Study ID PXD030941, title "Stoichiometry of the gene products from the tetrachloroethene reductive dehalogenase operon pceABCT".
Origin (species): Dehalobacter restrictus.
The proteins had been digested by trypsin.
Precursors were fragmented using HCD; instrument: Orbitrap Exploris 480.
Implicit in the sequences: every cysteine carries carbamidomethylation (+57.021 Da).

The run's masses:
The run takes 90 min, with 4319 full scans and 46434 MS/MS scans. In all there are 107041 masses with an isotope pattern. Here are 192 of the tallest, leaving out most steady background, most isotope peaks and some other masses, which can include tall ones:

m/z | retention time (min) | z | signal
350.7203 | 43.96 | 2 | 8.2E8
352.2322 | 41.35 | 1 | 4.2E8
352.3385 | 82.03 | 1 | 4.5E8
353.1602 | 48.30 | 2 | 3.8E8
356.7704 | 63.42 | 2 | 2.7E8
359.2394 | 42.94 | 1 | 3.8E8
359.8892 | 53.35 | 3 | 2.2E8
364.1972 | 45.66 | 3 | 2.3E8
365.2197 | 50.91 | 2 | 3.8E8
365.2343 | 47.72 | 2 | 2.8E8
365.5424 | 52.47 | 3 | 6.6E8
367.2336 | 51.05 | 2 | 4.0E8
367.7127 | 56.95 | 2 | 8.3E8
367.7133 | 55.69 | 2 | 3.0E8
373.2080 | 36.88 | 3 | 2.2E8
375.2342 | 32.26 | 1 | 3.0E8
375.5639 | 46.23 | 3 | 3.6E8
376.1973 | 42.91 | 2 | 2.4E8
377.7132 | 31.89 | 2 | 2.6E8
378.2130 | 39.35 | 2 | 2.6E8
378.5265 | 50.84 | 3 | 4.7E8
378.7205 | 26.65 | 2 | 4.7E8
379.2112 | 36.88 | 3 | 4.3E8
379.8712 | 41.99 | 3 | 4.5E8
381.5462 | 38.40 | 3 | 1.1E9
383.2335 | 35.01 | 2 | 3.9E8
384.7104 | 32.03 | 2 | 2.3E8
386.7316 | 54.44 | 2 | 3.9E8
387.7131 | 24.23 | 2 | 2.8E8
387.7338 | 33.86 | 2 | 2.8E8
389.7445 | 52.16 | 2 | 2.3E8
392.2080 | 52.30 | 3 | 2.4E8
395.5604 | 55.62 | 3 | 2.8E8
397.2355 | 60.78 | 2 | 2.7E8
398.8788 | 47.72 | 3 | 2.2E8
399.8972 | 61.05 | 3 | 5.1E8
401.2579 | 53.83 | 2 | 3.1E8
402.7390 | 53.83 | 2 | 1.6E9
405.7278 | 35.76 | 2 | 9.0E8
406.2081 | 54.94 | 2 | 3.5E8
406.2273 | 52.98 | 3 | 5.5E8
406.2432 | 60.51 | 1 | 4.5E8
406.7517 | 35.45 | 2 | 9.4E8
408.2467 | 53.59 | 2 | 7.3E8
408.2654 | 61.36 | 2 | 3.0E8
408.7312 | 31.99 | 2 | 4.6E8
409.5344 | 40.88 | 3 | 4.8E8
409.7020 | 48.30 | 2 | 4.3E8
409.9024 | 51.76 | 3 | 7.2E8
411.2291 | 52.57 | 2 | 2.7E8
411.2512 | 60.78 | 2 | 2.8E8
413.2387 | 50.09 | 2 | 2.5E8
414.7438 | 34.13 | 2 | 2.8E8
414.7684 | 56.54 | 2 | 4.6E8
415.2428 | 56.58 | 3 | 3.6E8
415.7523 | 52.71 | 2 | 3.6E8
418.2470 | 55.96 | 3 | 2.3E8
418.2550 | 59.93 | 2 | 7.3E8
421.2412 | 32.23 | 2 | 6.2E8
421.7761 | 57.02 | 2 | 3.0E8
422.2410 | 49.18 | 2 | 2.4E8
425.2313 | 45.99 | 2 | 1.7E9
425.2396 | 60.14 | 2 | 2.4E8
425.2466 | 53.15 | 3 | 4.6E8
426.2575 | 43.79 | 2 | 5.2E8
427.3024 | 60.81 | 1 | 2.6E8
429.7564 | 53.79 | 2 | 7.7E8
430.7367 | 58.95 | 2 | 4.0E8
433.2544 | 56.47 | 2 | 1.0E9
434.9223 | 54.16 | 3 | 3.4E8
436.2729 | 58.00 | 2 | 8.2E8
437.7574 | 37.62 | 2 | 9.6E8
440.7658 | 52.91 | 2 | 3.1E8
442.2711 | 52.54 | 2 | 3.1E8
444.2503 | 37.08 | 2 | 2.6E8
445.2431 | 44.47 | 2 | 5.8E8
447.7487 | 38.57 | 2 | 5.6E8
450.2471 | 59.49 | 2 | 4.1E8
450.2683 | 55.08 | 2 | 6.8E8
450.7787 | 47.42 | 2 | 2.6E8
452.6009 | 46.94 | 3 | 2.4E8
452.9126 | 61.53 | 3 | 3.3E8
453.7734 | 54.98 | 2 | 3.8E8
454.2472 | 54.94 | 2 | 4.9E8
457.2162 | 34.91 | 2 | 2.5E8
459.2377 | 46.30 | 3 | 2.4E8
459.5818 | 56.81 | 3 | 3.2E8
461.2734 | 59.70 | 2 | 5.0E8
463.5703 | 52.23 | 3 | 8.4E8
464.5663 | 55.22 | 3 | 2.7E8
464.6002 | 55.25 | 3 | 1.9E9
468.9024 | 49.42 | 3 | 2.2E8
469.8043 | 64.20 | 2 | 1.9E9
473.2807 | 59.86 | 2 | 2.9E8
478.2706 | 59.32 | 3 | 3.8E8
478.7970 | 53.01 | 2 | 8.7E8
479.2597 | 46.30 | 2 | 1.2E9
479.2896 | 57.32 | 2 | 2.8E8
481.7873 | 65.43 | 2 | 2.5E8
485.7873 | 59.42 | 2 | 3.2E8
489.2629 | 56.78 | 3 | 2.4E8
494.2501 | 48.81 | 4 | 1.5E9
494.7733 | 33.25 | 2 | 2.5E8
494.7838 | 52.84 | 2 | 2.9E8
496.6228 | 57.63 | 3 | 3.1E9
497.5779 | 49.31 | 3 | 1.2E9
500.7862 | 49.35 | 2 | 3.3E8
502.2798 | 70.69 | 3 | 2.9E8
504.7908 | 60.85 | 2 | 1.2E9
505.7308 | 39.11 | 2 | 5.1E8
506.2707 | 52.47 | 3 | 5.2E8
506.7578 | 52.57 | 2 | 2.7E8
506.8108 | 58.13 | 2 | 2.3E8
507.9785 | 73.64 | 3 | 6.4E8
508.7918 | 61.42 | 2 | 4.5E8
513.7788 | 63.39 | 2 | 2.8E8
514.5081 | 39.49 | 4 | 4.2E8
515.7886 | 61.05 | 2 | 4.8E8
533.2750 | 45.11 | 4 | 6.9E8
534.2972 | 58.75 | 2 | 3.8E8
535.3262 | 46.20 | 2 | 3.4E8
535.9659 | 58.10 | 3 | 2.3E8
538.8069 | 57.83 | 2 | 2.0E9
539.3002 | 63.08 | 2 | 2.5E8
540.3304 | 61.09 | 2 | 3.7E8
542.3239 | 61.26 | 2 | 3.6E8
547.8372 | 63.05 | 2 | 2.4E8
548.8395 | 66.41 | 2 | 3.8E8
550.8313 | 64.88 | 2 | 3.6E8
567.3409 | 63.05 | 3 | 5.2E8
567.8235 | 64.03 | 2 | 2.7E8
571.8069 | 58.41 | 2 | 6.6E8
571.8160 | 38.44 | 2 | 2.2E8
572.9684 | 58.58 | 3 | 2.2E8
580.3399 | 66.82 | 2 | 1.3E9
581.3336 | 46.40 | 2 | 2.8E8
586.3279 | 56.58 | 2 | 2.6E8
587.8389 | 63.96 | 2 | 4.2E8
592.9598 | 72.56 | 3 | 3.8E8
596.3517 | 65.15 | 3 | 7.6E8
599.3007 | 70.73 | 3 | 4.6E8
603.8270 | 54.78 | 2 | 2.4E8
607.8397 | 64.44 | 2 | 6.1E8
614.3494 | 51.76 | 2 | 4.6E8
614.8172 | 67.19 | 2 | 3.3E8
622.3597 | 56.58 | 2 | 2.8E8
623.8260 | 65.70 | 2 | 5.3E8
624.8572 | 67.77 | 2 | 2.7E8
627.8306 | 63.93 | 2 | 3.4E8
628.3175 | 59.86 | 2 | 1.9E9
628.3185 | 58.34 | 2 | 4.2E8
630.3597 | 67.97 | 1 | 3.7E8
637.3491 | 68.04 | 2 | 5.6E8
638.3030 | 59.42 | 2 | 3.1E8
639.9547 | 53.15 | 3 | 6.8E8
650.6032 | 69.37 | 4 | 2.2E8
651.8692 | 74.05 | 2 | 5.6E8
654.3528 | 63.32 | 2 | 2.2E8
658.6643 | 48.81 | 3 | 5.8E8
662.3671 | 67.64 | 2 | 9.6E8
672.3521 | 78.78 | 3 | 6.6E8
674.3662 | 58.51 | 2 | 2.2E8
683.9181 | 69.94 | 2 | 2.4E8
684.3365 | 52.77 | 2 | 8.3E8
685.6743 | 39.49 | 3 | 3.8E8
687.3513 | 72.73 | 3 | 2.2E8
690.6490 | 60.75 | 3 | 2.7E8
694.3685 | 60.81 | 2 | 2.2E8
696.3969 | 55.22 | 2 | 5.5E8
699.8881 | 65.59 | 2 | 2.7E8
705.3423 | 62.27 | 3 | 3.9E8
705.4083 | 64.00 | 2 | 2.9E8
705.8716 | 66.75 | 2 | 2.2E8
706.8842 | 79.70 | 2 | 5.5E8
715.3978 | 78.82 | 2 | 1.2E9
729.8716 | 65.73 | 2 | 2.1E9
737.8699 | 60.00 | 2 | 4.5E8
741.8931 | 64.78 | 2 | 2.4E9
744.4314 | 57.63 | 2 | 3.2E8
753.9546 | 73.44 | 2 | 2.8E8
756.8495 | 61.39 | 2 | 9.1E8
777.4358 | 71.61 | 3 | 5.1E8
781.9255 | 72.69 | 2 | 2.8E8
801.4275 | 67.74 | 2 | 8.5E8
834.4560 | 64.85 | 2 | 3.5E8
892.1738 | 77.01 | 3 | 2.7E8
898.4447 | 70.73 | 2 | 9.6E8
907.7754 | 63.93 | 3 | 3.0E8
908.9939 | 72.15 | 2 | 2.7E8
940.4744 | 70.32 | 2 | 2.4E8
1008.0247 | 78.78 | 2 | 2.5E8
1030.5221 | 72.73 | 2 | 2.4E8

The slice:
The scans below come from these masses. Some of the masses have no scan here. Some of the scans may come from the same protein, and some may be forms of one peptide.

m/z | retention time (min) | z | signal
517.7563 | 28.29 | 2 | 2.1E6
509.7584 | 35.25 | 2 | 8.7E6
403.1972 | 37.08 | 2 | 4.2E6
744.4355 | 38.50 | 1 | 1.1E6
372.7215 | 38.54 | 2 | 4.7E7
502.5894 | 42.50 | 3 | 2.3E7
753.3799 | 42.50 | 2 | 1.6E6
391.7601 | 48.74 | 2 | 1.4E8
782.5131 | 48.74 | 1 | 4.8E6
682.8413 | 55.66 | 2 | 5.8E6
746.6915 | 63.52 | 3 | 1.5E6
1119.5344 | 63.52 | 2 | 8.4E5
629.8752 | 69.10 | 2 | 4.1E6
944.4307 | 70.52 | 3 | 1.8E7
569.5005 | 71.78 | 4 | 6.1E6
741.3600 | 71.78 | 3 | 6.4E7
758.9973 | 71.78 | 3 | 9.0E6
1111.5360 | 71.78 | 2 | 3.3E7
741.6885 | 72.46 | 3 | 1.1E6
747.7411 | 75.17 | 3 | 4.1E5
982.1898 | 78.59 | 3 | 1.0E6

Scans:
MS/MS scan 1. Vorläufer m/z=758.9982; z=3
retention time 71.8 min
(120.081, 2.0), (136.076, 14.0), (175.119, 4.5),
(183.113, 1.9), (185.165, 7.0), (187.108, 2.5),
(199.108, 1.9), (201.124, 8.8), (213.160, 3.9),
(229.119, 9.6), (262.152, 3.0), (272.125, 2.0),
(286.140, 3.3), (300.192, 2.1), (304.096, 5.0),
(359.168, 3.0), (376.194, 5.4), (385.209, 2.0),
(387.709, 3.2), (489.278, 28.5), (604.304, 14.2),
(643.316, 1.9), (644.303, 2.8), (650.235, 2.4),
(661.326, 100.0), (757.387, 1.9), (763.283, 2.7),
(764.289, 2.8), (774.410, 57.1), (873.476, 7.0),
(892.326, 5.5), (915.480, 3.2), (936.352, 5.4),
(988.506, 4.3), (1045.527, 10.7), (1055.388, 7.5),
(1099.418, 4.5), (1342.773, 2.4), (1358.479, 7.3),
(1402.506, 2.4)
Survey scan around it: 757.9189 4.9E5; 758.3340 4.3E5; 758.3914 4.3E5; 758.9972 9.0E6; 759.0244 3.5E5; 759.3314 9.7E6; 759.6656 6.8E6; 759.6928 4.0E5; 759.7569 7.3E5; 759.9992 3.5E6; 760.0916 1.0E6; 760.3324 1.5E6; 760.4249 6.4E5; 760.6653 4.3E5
Fragment annotation:
m/z 136.076: immonium Y
m/z 175.119: y1
m/z 185.165: int(VI-28)
m/z 201.124: a2
m/z 213.160: int(VI)
m/z 229.119: b2
m/z 262.152: y2
m/z 272.125: int(GDV)
m/z 286.140: int(IGD)
m/z 300.192: a3
m/z 304.096: int(MGD)
m/z 359.168: y3-17
m/z 376.194: y3
m/z 385.209: int(GDVI)
m/z 387.709: y7^2
m/z 489.278: y4
m/z 604.304: y5
m/z 643.316: y6-18
m/z 644.303: y6-17
m/z 661.326: y6
m/z 757.387: y7-17
m/z 774.410: y7
m/z 873.476: y8
m/z 936.352: b8
m/z 988.506: y9
m/z 1045.527: y10
m/z 1099.418: b9
m/z 1402.506: b12
Leading candidate: VEVTVPEEYMGDVIGDLNSR with an iron(III) ion in place of three protons (+52.911 Da); the site is not settled
ID confidence: good
Alternatives: none close
Protein: Elongation factor G (fusA, A0A857DG05)

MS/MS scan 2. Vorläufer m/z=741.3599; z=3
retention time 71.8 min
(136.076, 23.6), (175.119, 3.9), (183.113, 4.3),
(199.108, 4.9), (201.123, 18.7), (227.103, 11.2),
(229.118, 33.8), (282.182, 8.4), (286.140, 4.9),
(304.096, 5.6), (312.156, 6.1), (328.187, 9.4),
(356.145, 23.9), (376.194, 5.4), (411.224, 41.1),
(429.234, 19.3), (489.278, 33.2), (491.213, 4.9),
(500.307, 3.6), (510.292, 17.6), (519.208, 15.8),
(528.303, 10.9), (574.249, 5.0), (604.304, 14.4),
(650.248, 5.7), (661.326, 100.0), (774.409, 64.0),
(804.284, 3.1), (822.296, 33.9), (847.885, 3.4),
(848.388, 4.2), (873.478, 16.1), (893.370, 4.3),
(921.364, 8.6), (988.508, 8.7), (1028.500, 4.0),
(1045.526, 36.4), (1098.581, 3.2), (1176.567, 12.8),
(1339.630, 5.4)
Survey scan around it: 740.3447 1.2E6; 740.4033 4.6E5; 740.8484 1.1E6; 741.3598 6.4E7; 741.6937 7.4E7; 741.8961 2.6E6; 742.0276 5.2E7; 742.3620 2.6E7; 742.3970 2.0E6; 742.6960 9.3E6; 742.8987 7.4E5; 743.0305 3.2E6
Against scan 1, the neutral mass is about 52.91 Da lighter. Shared peaks include scan 1's y3, y4, y5, y6, y7, y8, y9 and y10.
Fragment annotation:
m/z 136.076: immonium Y
m/z 175.119: y1
m/z 199.108: int(PE-28)
m/z 201.123: a2
m/z 227.103: int(PE)
m/z 229.118: b2
m/z 286.140: int(IGD)
m/z 304.096: int(MGD)
m/z 328.187: b3
m/z 356.145: int(PEE)
m/z 376.194: y3
m/z 411.224: b4-18
m/z 429.234: b4
m/z 489.278: y4
m/z 500.307: a5
m/z 510.292: b5-18
m/z 519.208: int(PEEY)
m/z 528.303: b5
m/z 604.304: y5
m/z 650.248: int(PEEYM)
m/z 661.326: y6
m/z 774.409: y7
m/z 847.885: y15^2
m/z 848.388: y15^2 13C
m/z 873.478: y8
m/z 988.508: y9
m/z 1028.500: b9-18
m/z 1045.526: y10
m/z 1176.567: y11
m/z 1339.630: y12
Leading candidate: VEVTVPEEYMGDVIGDLNSR
ID confidence: firm
Alternatives: none close
Protein: Elongation factor G (fusA, A0A857DG05)

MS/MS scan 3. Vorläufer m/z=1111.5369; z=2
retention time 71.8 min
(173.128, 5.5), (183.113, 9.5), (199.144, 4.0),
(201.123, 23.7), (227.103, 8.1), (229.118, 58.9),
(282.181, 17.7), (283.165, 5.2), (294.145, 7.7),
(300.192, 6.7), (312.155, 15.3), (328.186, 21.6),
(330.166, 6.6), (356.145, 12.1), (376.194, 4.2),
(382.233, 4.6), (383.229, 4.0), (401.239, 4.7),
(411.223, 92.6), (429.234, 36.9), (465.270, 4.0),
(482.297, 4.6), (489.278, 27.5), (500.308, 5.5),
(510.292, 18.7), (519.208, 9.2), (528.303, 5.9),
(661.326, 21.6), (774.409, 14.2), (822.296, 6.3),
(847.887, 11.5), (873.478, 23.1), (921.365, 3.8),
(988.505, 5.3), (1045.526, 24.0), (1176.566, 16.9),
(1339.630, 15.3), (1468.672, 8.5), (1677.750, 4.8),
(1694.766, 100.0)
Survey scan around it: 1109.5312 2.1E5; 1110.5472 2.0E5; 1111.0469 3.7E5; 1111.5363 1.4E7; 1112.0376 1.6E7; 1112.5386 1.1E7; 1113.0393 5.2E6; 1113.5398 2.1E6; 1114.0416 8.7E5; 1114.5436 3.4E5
The same neutral mass as scan 2, at another charge and at about the same time. Shared peaks include that scan's y6, y7, y8, y9, y10, y11, y12 and y15^2.
Fragment annotation:
m/z 201.123: a2
m/z 227.103: int(PE)
m/z 229.118: b2
m/z 300.192: a3
m/z 312.155: int(EVT-18)
m/z 328.186: b3
m/z 330.166: int(EVT)
m/z 356.145: int(PEE)
m/z 376.194: y3
m/z 401.239: a4
m/z 411.223: b4-18
m/z 429.234: b4
m/z 489.278: y4
m/z 500.308: a5
m/z 510.292: b5-18
m/z 519.208: int(PEEY)
m/z 528.303: b5
m/z 661.326: y6
m/z 774.409: y7
m/z 847.887: y15^2
m/z 873.478: y8
m/z 988.505: y9
m/z 1045.526: y10
m/z 1176.566: y11
m/z 1339.630: y12
m/z 1468.672: y13
m/z 1677.750: y15-17
m/z 1694.766: y15
Leading candidate: VEVTVPEEYMGDVIGDLNSR
ID confidence: firm
Alternatives: none close
Protein: Elongation factor G (fusA, A0A857DG05)

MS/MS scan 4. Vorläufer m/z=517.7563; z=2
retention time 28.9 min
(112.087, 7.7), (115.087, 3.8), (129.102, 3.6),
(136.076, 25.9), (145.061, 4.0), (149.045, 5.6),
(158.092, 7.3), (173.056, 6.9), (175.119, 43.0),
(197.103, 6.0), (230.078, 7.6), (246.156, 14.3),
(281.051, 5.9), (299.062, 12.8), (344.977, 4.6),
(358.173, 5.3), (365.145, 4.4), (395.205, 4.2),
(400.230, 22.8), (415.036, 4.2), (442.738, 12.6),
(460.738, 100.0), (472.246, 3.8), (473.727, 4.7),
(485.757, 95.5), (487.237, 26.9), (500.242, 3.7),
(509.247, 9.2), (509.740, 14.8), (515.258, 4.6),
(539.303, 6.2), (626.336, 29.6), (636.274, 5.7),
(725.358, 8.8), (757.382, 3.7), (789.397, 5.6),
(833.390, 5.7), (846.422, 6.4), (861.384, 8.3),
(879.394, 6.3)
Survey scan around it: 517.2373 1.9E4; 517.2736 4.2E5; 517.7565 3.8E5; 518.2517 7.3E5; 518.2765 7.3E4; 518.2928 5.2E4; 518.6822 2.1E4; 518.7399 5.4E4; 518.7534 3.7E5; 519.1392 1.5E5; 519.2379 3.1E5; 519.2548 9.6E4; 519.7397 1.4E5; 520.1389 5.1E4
Fragment annotation:
m/z 112.087: immonium R-17
m/z 158.092: y1-17
m/z 175.119: y1
m/z 197.103: b2-17
m/z 246.156: y2
m/z 358.173: y3-17
m/z 485.757: parent-64^2
m/z 509.247: parent-17^2
m/z 515.258: y5-64
m/z 725.358: b7-64
m/z 757.382: y7-64
Leading candidate: GRIEGM(ox)EAR
ID confidence: good
Alternatives: none close
Protein: Elongation factor G (fusA, A0A857DG05)

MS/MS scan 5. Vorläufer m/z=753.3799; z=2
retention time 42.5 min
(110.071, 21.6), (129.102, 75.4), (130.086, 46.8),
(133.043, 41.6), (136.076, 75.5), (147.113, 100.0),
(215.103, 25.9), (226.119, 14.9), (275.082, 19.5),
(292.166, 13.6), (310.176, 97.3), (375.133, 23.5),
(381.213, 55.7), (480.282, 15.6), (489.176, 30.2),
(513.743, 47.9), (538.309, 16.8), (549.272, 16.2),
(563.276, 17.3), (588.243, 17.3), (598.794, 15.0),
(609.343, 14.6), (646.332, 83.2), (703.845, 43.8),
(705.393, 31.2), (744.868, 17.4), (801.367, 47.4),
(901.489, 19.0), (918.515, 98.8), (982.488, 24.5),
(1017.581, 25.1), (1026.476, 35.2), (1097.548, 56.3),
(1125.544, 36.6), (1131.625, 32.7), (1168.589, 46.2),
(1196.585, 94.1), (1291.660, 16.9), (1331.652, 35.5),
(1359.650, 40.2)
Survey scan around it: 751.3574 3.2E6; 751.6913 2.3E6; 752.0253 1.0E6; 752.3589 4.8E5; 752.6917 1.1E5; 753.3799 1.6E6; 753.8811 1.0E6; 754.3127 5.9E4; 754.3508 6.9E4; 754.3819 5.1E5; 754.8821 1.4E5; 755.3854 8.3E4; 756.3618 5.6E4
Fragment annotation:
m/z 129.102: y1-18
m/z 130.086: y1-17
m/z 133.043: immonium C(cam)
m/z 136.076: immonium Y
m/z 147.113: y1
m/z 215.103: b2
m/z 226.119: int(PQ)
m/z 275.082: int(CN)
m/z 292.166: y2-18
m/z 310.176: y2
m/z 375.133: b3
m/z 381.213: y3
m/z 480.282: y4
m/z 489.176: b4
m/z 513.743: b9^2
m/z 563.276: b10^2
m/z 588.243: b5
m/z 598.794: b11^2
m/z 646.332: y11^2
m/z 703.845: y12^2
m/z 705.393: y6
m/z 744.868: parent-17^2
m/z 801.367: b7
m/z 901.489: y8-17
m/z 918.515: y8
m/z 1017.581: y9
m/z 1026.476: b9
m/z 1097.548: a10
m/z 1125.544: b10
m/z 1131.625: y10
m/z 1168.589: a11
m/z 1196.585: b11
m/z 1291.660: y11
m/z 1331.652: a12
m/z 1359.650: b12
Leading candidate: VDCNVGRPQVAYK
ID confidence: firm
Alternatives: none close
Protein: Elongation factor G (fusA, A0A857DG05)

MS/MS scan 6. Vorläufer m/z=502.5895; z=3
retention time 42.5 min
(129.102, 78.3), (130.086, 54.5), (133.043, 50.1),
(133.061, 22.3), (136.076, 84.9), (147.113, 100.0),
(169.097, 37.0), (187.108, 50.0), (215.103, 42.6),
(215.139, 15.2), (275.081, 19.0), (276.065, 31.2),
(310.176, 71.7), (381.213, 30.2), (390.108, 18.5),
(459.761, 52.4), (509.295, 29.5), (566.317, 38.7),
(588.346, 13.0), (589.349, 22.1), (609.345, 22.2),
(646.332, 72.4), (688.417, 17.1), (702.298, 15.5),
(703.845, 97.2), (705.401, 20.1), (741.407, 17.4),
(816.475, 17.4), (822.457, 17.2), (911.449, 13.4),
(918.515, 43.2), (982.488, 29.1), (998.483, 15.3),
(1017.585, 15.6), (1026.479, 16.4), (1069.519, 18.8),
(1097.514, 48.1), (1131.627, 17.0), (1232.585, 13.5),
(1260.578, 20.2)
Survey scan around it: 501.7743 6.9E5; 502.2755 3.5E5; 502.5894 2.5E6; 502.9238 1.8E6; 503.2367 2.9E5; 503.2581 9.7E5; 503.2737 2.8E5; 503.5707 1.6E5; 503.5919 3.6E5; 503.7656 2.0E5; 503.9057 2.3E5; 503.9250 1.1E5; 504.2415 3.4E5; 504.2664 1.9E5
The same neutral mass as scan 5, in a different charge state and at about the same time. The peaks in common include that scan's y1, y2, y3, y8, y9, y10, y11^2 and y12^2.
Fragment annotation:
m/z 129.102: y1-18
m/z 130.086: y1-17
m/z 133.043: immonium C(cam)
m/z 136.076: immonium Y
m/z 147.113: y1
m/z 187.108: a2
m/z 215.103: b2
m/z 275.081: int(CN)
m/z 276.065: int(DC)
m/z 310.176: y2
m/z 381.213: y3
m/z 390.108: int(DCN)
m/z 459.761: y8^2
m/z 509.295: y9^2
m/z 566.317: y10^2
m/z 646.332: y11^2
m/z 703.845: y12^2
m/z 918.515: y8
m/z 998.483: a9
m/z 1017.585: y9
m/z 1026.479: b9
m/z 1131.627: y10
Leading candidate: VDCNVGRPQVAYK
ID confidence: firm
Alternatives: none close
Protein: Elongation factor G (fusA, A0A857DG05)

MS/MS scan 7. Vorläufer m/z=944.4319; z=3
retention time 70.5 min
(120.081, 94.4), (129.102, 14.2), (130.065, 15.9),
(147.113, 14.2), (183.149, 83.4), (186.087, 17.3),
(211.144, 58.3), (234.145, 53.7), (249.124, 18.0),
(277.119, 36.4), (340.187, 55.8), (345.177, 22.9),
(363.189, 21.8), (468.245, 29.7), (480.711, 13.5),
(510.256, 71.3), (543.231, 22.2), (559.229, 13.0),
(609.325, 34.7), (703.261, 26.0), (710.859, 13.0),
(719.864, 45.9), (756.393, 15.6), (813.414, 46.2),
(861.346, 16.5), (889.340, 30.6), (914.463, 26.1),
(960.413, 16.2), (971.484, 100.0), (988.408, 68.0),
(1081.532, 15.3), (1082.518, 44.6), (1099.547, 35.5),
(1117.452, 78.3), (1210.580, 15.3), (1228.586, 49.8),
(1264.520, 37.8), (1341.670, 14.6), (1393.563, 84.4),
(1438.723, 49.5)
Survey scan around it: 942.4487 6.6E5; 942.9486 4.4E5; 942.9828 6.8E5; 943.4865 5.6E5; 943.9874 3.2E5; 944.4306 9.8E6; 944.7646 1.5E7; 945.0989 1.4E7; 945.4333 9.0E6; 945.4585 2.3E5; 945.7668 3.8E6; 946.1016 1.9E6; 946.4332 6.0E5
Fragment annotation:
m/z 120.081: immonium F
m/z 129.102: y1-18
m/z 147.113: y1
m/z 183.149: int(PL-28)
m/z 186.087: b2
m/z 211.144: int(PL)
m/z 234.145: y2
m/z 249.124: int(EF-28)
m/z 277.119: int(EF)
m/z 340.187: int(EPL)
m/z 345.177: y3-18
m/z 363.189: y3
m/z 468.245: int(PLEQ)
m/z 510.256: y4
m/z 543.231: b5
m/z 559.229: b9^2
m/z 609.325: y5
m/z 703.261: b6
m/z 710.859: y13-18^2
m/z 719.864: y13^2
m/z 756.393: y6
m/z 813.414: y7
m/z 861.346: a7
m/z 889.340: b7
m/z 914.463: y8
m/z 960.413: a8
m/z 971.484: y9
m/z 988.408: b8
m/z 1081.532: y10-18
m/z 1082.518: y10-17
m/z 1099.547: y10
m/z 1117.452: b9
m/z 1210.580: y11-18
m/z 1228.586: y11
m/z 1264.520: b10
m/z 1341.670: y12
m/z 1393.563: b11
m/z 1438.723: y13
Leading candidate: GQYGHCWVEFEPLEQGTGFVFESK
ID confidence: firm
Alternatives: none close
Protein: Elongation factor G (fusA, A0A857DG05)

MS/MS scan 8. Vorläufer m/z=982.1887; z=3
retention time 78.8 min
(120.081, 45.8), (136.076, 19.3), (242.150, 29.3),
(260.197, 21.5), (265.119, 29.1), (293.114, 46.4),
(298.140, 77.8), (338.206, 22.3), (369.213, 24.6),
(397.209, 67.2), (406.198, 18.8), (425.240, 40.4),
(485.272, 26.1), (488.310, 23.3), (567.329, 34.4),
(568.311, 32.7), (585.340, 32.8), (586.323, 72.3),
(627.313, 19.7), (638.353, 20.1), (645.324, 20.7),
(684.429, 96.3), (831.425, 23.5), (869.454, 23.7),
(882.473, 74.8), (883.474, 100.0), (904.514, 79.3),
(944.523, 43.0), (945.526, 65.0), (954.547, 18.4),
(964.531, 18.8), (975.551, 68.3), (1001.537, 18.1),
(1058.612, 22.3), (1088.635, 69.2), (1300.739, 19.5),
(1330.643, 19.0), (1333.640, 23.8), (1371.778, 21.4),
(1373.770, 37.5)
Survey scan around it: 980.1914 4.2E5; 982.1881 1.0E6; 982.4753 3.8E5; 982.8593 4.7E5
Fragment annotation:
m/z 136.076: immonium Y
m/z 242.150: int(IGA)
m/z 260.197: y2
m/z 265.119: a2
m/z 293.114: b2
m/z 406.198: b3
m/z 425.240: int(PVLD)
m/z 488.310: y4
m/z 684.429: y6
m/z 831.425: b8
m/z 904.514: y8
m/z 975.551: y9
m/z 1001.537: b10
m/z 1088.635: y10
m/z 1330.643: b13
m/z 1373.770: y13
Leading candidate: EYISPIGAGIEEALQN(deam)GILAGYPVLDIK
ID confidence: good
Alternatives: none close
Protein: Elongation factor G (fusA, A0A857DG05)

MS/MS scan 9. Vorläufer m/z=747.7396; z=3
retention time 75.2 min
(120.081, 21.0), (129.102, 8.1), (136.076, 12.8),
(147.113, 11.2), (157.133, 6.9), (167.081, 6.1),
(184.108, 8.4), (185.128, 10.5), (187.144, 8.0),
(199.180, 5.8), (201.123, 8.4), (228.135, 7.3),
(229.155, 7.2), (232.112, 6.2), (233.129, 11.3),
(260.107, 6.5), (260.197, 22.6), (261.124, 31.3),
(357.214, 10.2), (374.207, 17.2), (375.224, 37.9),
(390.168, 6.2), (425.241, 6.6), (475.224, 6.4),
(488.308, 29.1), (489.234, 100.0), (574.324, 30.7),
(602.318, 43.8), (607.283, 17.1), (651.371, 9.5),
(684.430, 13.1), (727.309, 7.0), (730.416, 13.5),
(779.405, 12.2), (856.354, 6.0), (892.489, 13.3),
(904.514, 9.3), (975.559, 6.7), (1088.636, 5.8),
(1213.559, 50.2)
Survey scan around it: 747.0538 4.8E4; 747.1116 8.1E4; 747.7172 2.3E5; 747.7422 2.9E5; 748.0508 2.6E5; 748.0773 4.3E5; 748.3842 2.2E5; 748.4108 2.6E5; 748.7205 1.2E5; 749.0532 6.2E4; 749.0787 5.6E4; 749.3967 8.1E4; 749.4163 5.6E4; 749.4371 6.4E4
Relative to scan 8, this peptide measures about 703.35 Da lighter. The peaks in common include that scan's y2, y4, y6, y8, y9 and y10.
Fragment annotation:
m/z 129.102: y1-18
m/z 136.076: immonium Y
m/z 147.113: y1
m/z 260.197: y2
m/z 357.214: y3-18
m/z 375.224: y3
m/z 425.241: int(PVLD)
m/z 488.308: y4
m/z 684.430: y6
m/z 904.514: y8
m/z 975.559: y9
m/z 1088.636: y10
Leading candidate: GAGIEEALQNGILAGYPVLDIK
ID confidence: good
Alternatives: none close
Protein: Elongation factor G (fusA, A0A857DG05)

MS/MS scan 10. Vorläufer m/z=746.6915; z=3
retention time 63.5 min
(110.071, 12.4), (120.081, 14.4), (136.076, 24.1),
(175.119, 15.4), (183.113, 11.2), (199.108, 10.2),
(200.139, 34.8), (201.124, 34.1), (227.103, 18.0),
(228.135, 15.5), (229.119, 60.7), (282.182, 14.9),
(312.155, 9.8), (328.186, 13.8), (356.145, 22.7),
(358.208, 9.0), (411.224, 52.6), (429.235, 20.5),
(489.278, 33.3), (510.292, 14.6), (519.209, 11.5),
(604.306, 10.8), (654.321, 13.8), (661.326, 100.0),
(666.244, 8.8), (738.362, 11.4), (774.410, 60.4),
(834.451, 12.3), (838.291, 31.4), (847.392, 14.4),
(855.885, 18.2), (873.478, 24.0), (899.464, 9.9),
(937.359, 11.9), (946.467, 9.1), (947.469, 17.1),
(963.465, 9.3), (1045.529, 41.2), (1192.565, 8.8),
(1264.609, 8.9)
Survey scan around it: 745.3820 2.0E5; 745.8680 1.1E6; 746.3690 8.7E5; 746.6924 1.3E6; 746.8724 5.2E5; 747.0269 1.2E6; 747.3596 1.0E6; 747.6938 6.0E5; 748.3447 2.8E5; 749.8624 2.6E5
Relative to scan 3, this peptide measures about 15.99 Da heavier. The peaks in common include scan 3's b2, b3, b4, y4, y6, y7, y8 and y10. Shifted by that mass, divided by the ion's charge: scan 3's y11 to 1192.565, y15^2 to 855.885.
Fragment annotation:
m/z 136.076: immonium Y
m/z 175.119: y1
m/z 199.108: int(PE-28)
m/z 200.139: int(LN-28)
m/z 201.124: a2
m/z 227.103: int(PE)
m/z 228.135: int(LN)
m/z 229.119: b2
m/z 328.186: b3
m/z 356.145: int(PEE)
m/z 411.224: b4-18
m/z 429.235: b4
m/z 489.278: y4
m/z 510.292: b5-18
m/z 519.209: int(PEEY)
m/z 604.306: y5
m/z 661.326: y6
m/z 666.244: int(PEEYM(ox))
m/z 774.410: y7
m/z 855.885: y15^2
m/z 873.478: y8
m/z 1045.529: y10
m/z 1192.565: y11
Leading candidate: VEVTVPEEYM(ox)GDVIGDLNSR
ID confidence: firm
Alternatives: none close
Protein: Elongation factor G (fusA, A0A857DG05)

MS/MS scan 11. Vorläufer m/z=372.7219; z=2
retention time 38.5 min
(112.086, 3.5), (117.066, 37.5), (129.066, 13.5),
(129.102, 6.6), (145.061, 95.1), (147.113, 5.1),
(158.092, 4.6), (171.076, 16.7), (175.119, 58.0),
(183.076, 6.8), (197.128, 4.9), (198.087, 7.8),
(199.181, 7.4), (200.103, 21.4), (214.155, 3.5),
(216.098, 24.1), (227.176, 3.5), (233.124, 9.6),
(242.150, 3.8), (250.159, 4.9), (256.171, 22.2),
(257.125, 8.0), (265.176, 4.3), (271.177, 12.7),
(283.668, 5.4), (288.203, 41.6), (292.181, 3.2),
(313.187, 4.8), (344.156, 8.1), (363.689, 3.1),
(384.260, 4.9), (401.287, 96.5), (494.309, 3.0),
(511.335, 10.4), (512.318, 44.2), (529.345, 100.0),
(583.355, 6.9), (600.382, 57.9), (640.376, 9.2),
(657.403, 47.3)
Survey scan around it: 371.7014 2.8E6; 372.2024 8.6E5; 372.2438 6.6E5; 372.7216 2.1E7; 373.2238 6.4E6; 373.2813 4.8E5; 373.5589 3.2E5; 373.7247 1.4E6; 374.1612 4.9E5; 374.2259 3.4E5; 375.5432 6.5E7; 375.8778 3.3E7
Fragment annotation:
m/z 112.086: immonium R-17
m/z 117.066: a2
m/z 129.066: int(GA)
m/z 145.061: b2
m/z 158.092: y1-17
m/z 175.119: y1
m/z 198.087: b3-18
m/z 199.181: int(II-28)
m/z 200.103: int(AQ)
m/z 214.155: int(QI-28)
m/z 216.098: b3
m/z 227.176: int(II)
m/z 242.150: int(QI)
m/z 257.125: int(GAQ)
m/z 265.176: y4^2
m/z 271.177: y2-17
m/z 288.203: y2
m/z 292.181: y5-17^2
m/z 313.187: int(AQI)
m/z 344.156: b4
m/z 384.260: y3-17
m/z 401.287: y3
m/z 511.335: y4-18
m/z 512.318: y4-17
m/z 529.345: y4
m/z 583.355: y5-17
m/z 600.382: y5
m/z 640.376: y6-17
m/z 657.403: y6
Leading candidate: SGAQIIR
ID confidence: firm
Alternatives: none close
Protein: Elongation factor G (fusA, A0A857DG05)

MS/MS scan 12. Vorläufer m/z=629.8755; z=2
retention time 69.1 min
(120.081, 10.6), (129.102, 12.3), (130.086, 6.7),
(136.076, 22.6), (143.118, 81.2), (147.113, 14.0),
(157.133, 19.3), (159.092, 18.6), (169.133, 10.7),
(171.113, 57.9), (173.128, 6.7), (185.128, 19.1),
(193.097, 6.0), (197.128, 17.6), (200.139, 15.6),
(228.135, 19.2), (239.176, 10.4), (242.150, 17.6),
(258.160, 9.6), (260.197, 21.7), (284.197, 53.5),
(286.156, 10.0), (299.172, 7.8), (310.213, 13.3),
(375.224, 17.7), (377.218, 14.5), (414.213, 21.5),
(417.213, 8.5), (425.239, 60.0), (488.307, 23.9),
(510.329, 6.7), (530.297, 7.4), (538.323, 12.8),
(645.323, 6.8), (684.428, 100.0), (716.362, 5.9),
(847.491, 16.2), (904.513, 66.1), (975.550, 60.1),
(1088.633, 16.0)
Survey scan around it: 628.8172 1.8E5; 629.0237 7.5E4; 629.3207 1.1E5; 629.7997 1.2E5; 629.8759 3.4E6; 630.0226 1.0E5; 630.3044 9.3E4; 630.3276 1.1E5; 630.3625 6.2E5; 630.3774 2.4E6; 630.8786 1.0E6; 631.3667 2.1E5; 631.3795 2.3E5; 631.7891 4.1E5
Compared with scan 9, the neutral mass is about 982.46 Da lighter. Recurring here: scan 9's y1, y2, y3, y4, y6, y8, y9 and y10.
Fragment annotation:
m/z 129.102: y1-18
m/z 130.086: y1-17
m/z 136.076: immonium Y
m/z 143.118: a2
m/z 147.113: y1
m/z 157.133: int(LA-28)
m/z 169.133: int(PV-28)
m/z 171.113: b2
m/z 185.128: int(LA)
m/z 197.128: int(PV)
m/z 242.150: int(LAG)
m/z 260.197: y2
m/z 284.197: b3
m/z 310.213: int(PVL)
m/z 375.224: y3
m/z 417.213: int(GYPV)
m/z 425.239: int(PVLD)
m/z 488.307: y4
m/z 538.323: int(PVLDI)
m/z 684.428: y6
m/z 847.491: y7
m/z 904.513: y8
m/z 975.550: y9
m/z 1088.633: y10
Leading candidate: GILAGYPVLDIK
ID confidence: firm
Alternatives: none close
Protein: Elongation factor G (fusA, A0A857DG05)

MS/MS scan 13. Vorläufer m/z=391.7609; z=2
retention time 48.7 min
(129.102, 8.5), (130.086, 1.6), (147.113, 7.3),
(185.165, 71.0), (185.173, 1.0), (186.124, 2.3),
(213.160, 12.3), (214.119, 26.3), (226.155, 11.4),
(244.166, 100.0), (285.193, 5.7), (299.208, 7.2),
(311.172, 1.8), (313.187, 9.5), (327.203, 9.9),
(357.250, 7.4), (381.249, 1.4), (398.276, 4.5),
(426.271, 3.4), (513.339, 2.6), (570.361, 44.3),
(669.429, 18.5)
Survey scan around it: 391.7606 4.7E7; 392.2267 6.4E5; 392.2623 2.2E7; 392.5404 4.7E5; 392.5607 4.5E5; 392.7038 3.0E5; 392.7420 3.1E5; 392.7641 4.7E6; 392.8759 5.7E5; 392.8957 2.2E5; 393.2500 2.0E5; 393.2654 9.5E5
Fragment annotation:
m/z 129.102: y1-18
m/z 130.086: y1-17
m/z 147.113: y1
m/z 185.165: a2
m/z 213.160: b2
m/z 214.119: int(VGG)
m/z 226.155: y2-18
m/z 244.166: y2
m/z 299.208: a4
m/z 313.187: int(VGGV)
m/z 327.203: b4
m/z 357.250: y3
m/z 398.276: a5
m/z 426.271: b5
m/z 513.339: y5
m/z 570.361: y6
m/z 669.429: y7
Leading candidate: IVGGVIPK
ID confidence: firm
Alternatives: none close
Protein: Elongation factor G (fusA, A0A857DG05)

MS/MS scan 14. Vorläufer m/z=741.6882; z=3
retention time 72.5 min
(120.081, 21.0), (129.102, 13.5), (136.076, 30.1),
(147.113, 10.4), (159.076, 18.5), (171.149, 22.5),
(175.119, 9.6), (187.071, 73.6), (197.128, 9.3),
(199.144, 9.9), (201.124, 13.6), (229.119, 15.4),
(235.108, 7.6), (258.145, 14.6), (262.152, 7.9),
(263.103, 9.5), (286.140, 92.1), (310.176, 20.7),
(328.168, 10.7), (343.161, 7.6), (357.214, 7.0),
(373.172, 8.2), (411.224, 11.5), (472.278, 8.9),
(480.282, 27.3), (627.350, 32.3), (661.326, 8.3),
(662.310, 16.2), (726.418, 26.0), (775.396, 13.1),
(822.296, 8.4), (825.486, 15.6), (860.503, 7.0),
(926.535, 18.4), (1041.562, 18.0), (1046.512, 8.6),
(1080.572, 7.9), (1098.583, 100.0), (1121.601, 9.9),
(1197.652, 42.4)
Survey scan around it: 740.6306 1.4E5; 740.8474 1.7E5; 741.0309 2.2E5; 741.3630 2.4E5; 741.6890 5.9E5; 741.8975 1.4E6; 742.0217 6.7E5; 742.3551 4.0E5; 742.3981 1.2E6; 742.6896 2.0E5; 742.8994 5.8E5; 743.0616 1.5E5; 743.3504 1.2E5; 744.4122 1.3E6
Against scan 3, this peptide measures about 0.98 Da heavier. The peaks in common include scan 3's b2. Moved by the same mass: scan 3's y6 to 662.310, y7 to 775.396.
Fragment annotation:
m/z 136.076: immonium Y
m/z 175.119: y1
m/z 201.124: a2
m/z 229.119: b2
m/z 262.152: y2
m/z 310.176: b3-18
m/z 411.224: b4-18
m/z 662.310: y6
m/z 775.396: y7
m/z 1046.512: b9
Leading candidate: VEVTVPEEYMGDVIGDLN(deam)SR
ID confidence: fair
Alternatives: none close
Protein: Elongation factor G (fusA, A0A857DG05), if the peptide is right

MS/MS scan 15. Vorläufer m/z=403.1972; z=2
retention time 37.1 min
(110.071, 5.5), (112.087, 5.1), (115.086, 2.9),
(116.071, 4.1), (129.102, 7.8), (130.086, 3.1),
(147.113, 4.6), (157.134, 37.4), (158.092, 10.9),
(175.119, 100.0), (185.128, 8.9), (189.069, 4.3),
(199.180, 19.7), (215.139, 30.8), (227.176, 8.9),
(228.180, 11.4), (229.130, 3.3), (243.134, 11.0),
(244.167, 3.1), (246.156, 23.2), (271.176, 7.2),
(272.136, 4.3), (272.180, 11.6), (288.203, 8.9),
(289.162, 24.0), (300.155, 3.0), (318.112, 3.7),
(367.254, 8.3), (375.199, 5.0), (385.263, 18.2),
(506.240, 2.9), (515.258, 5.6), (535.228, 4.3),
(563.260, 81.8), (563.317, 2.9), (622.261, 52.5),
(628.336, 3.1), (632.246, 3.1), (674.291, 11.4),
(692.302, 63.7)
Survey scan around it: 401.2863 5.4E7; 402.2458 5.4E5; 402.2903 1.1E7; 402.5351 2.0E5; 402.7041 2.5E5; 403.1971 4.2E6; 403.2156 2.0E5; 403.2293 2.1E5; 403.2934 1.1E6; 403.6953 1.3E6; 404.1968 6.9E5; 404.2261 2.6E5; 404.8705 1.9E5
Fragment annotation:
m/z 112.087: immonium R-17
m/z 158.092: y1-17
m/z 175.119: y1
m/z 189.069: int(GM)
m/z 215.139: a2
m/z 229.130: y2-17
m/z 243.134: b2
m/z 246.156: y2
m/z 300.155: b3
m/z 318.112: int(EGM)
m/z 375.199: y3
m/z 506.240: y4
m/z 563.260: y5
m/z 674.291: y6-18
m/z 692.302: y6
Leading candidate: IEGMEAR
ID confidence: firm
Alternatives: none close
Protein: Elongation factor G (fusA, A0A857DG05)

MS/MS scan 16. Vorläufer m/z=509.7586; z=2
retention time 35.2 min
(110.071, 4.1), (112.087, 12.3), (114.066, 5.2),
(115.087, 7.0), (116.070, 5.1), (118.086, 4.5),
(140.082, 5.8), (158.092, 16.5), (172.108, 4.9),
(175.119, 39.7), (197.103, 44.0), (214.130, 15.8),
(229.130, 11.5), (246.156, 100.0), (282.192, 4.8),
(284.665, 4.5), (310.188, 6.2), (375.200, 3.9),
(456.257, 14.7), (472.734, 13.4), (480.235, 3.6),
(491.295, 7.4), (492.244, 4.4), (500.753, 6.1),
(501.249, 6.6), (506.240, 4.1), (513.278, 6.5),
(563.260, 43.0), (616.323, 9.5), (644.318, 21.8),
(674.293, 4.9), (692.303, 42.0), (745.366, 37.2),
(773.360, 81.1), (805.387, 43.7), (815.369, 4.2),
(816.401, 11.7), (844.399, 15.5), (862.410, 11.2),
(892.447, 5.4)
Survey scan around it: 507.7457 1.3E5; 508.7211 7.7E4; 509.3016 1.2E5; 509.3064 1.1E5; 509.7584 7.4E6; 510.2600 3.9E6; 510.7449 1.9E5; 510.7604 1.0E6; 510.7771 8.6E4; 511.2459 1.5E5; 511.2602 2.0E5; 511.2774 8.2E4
Against scan 15, the neutral mass is about 213.12 Da heavier. Shared peaks include scan 15's y1, y2, y3, y4, y5 and y6. Shifted by that mass: scan 15's b2 to 456.257 (b4 here), b3 to 513.278 (b5 here).
Fragment annotation:
m/z 112.087: immonium R-17
m/z 158.092: y1-17
m/z 175.119: y1
m/z 197.103: b2-17
m/z 214.130: b2
m/z 229.130: y2-17
m/z 246.156: y2
m/z 310.188: b3-17
m/z 375.200: y3
m/z 456.257: b4
m/z 472.734: y8-17^2
m/z 500.753: parent-18^2
m/z 501.249: parent-17^2
m/z 506.240: y4
m/z 513.278: b5
m/z 563.260: y5
m/z 616.323: a6
m/z 644.318: b6
m/z 674.293: y6-18
m/z 692.303: y6
m/z 745.366: a7
m/z 773.360: b7
m/z 805.387: y7
m/z 816.401: a8
m/z 844.399: b8
Leading candidate: GRIEGMEAR
ID confidence: firm
Alternatives: none close
Protein: Elongation factor G (fusA, A0A857DG05)

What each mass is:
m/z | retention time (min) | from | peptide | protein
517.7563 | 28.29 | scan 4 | GRIEGM(ox)EAR | fusA
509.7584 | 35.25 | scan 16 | GRIEGMEAR | fusA
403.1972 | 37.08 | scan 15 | IEGMEAR | fusA
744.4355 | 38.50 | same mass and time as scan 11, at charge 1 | SGAQIIR | fusA
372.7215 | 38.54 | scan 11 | SGAQIIR | fusA
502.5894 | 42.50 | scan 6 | VDCNVGRPQVAYK | fusA
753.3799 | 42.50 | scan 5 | VDCNVGRPQVAYK | fusA
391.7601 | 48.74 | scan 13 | IVGGVIPK | fusA
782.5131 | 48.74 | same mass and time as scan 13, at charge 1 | IVGGVIPK | fusA
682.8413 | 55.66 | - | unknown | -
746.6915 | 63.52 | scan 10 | VEVTVPEEYM(ox)GDVIGDLNSR | fusA
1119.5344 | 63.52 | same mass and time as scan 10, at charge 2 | VEVTVPEEYM(ox)GDVIGDLNSR | fusA
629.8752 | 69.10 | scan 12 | GILAGYPVLDIK | fusA
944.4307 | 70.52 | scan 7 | GQYGHCWVEFEPLEQGTGFVFESK | fusA
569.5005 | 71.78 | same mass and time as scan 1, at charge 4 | VEVTVPEEYMGDVIGDLNSR and an iron(III) ion in place of three protons (+52.911 Da), position not fixed by the fragments | fusA
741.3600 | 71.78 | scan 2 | VEVTVPEEYMGDVIGDLNSR | fusA
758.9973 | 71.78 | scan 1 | VEVTVPEEYMGDVIGDLNSR and an iron(III) ion in place of three protons (+52.911 Da), position not fixed by the fragments | fusA
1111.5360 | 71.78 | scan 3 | VEVTVPEEYMGDVIGDLNSR | fusA
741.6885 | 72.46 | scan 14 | VEVTVPEEYMGDVIGDLN(deam)SR (uncertain) | fusA, if the peptide is right
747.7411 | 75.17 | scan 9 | GAGIEEALQNGILAGYPVLDIK | fusA
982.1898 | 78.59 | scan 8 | EYISPIGAGIEEALQN(deam)GILAGYPVLDIK | fusA

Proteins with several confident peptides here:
- Scans 1, 2, 3, 4, 5, 6, 7, 8, 9, 10, 11, 12, 13, 15 and 16: 10 peptides of Elongation factor G (fusA, A0A857DG05). These scans cover residues 470-482, 503-562, 606-625 and 627-642 of its 692 residues. Scan 14 may belong here too.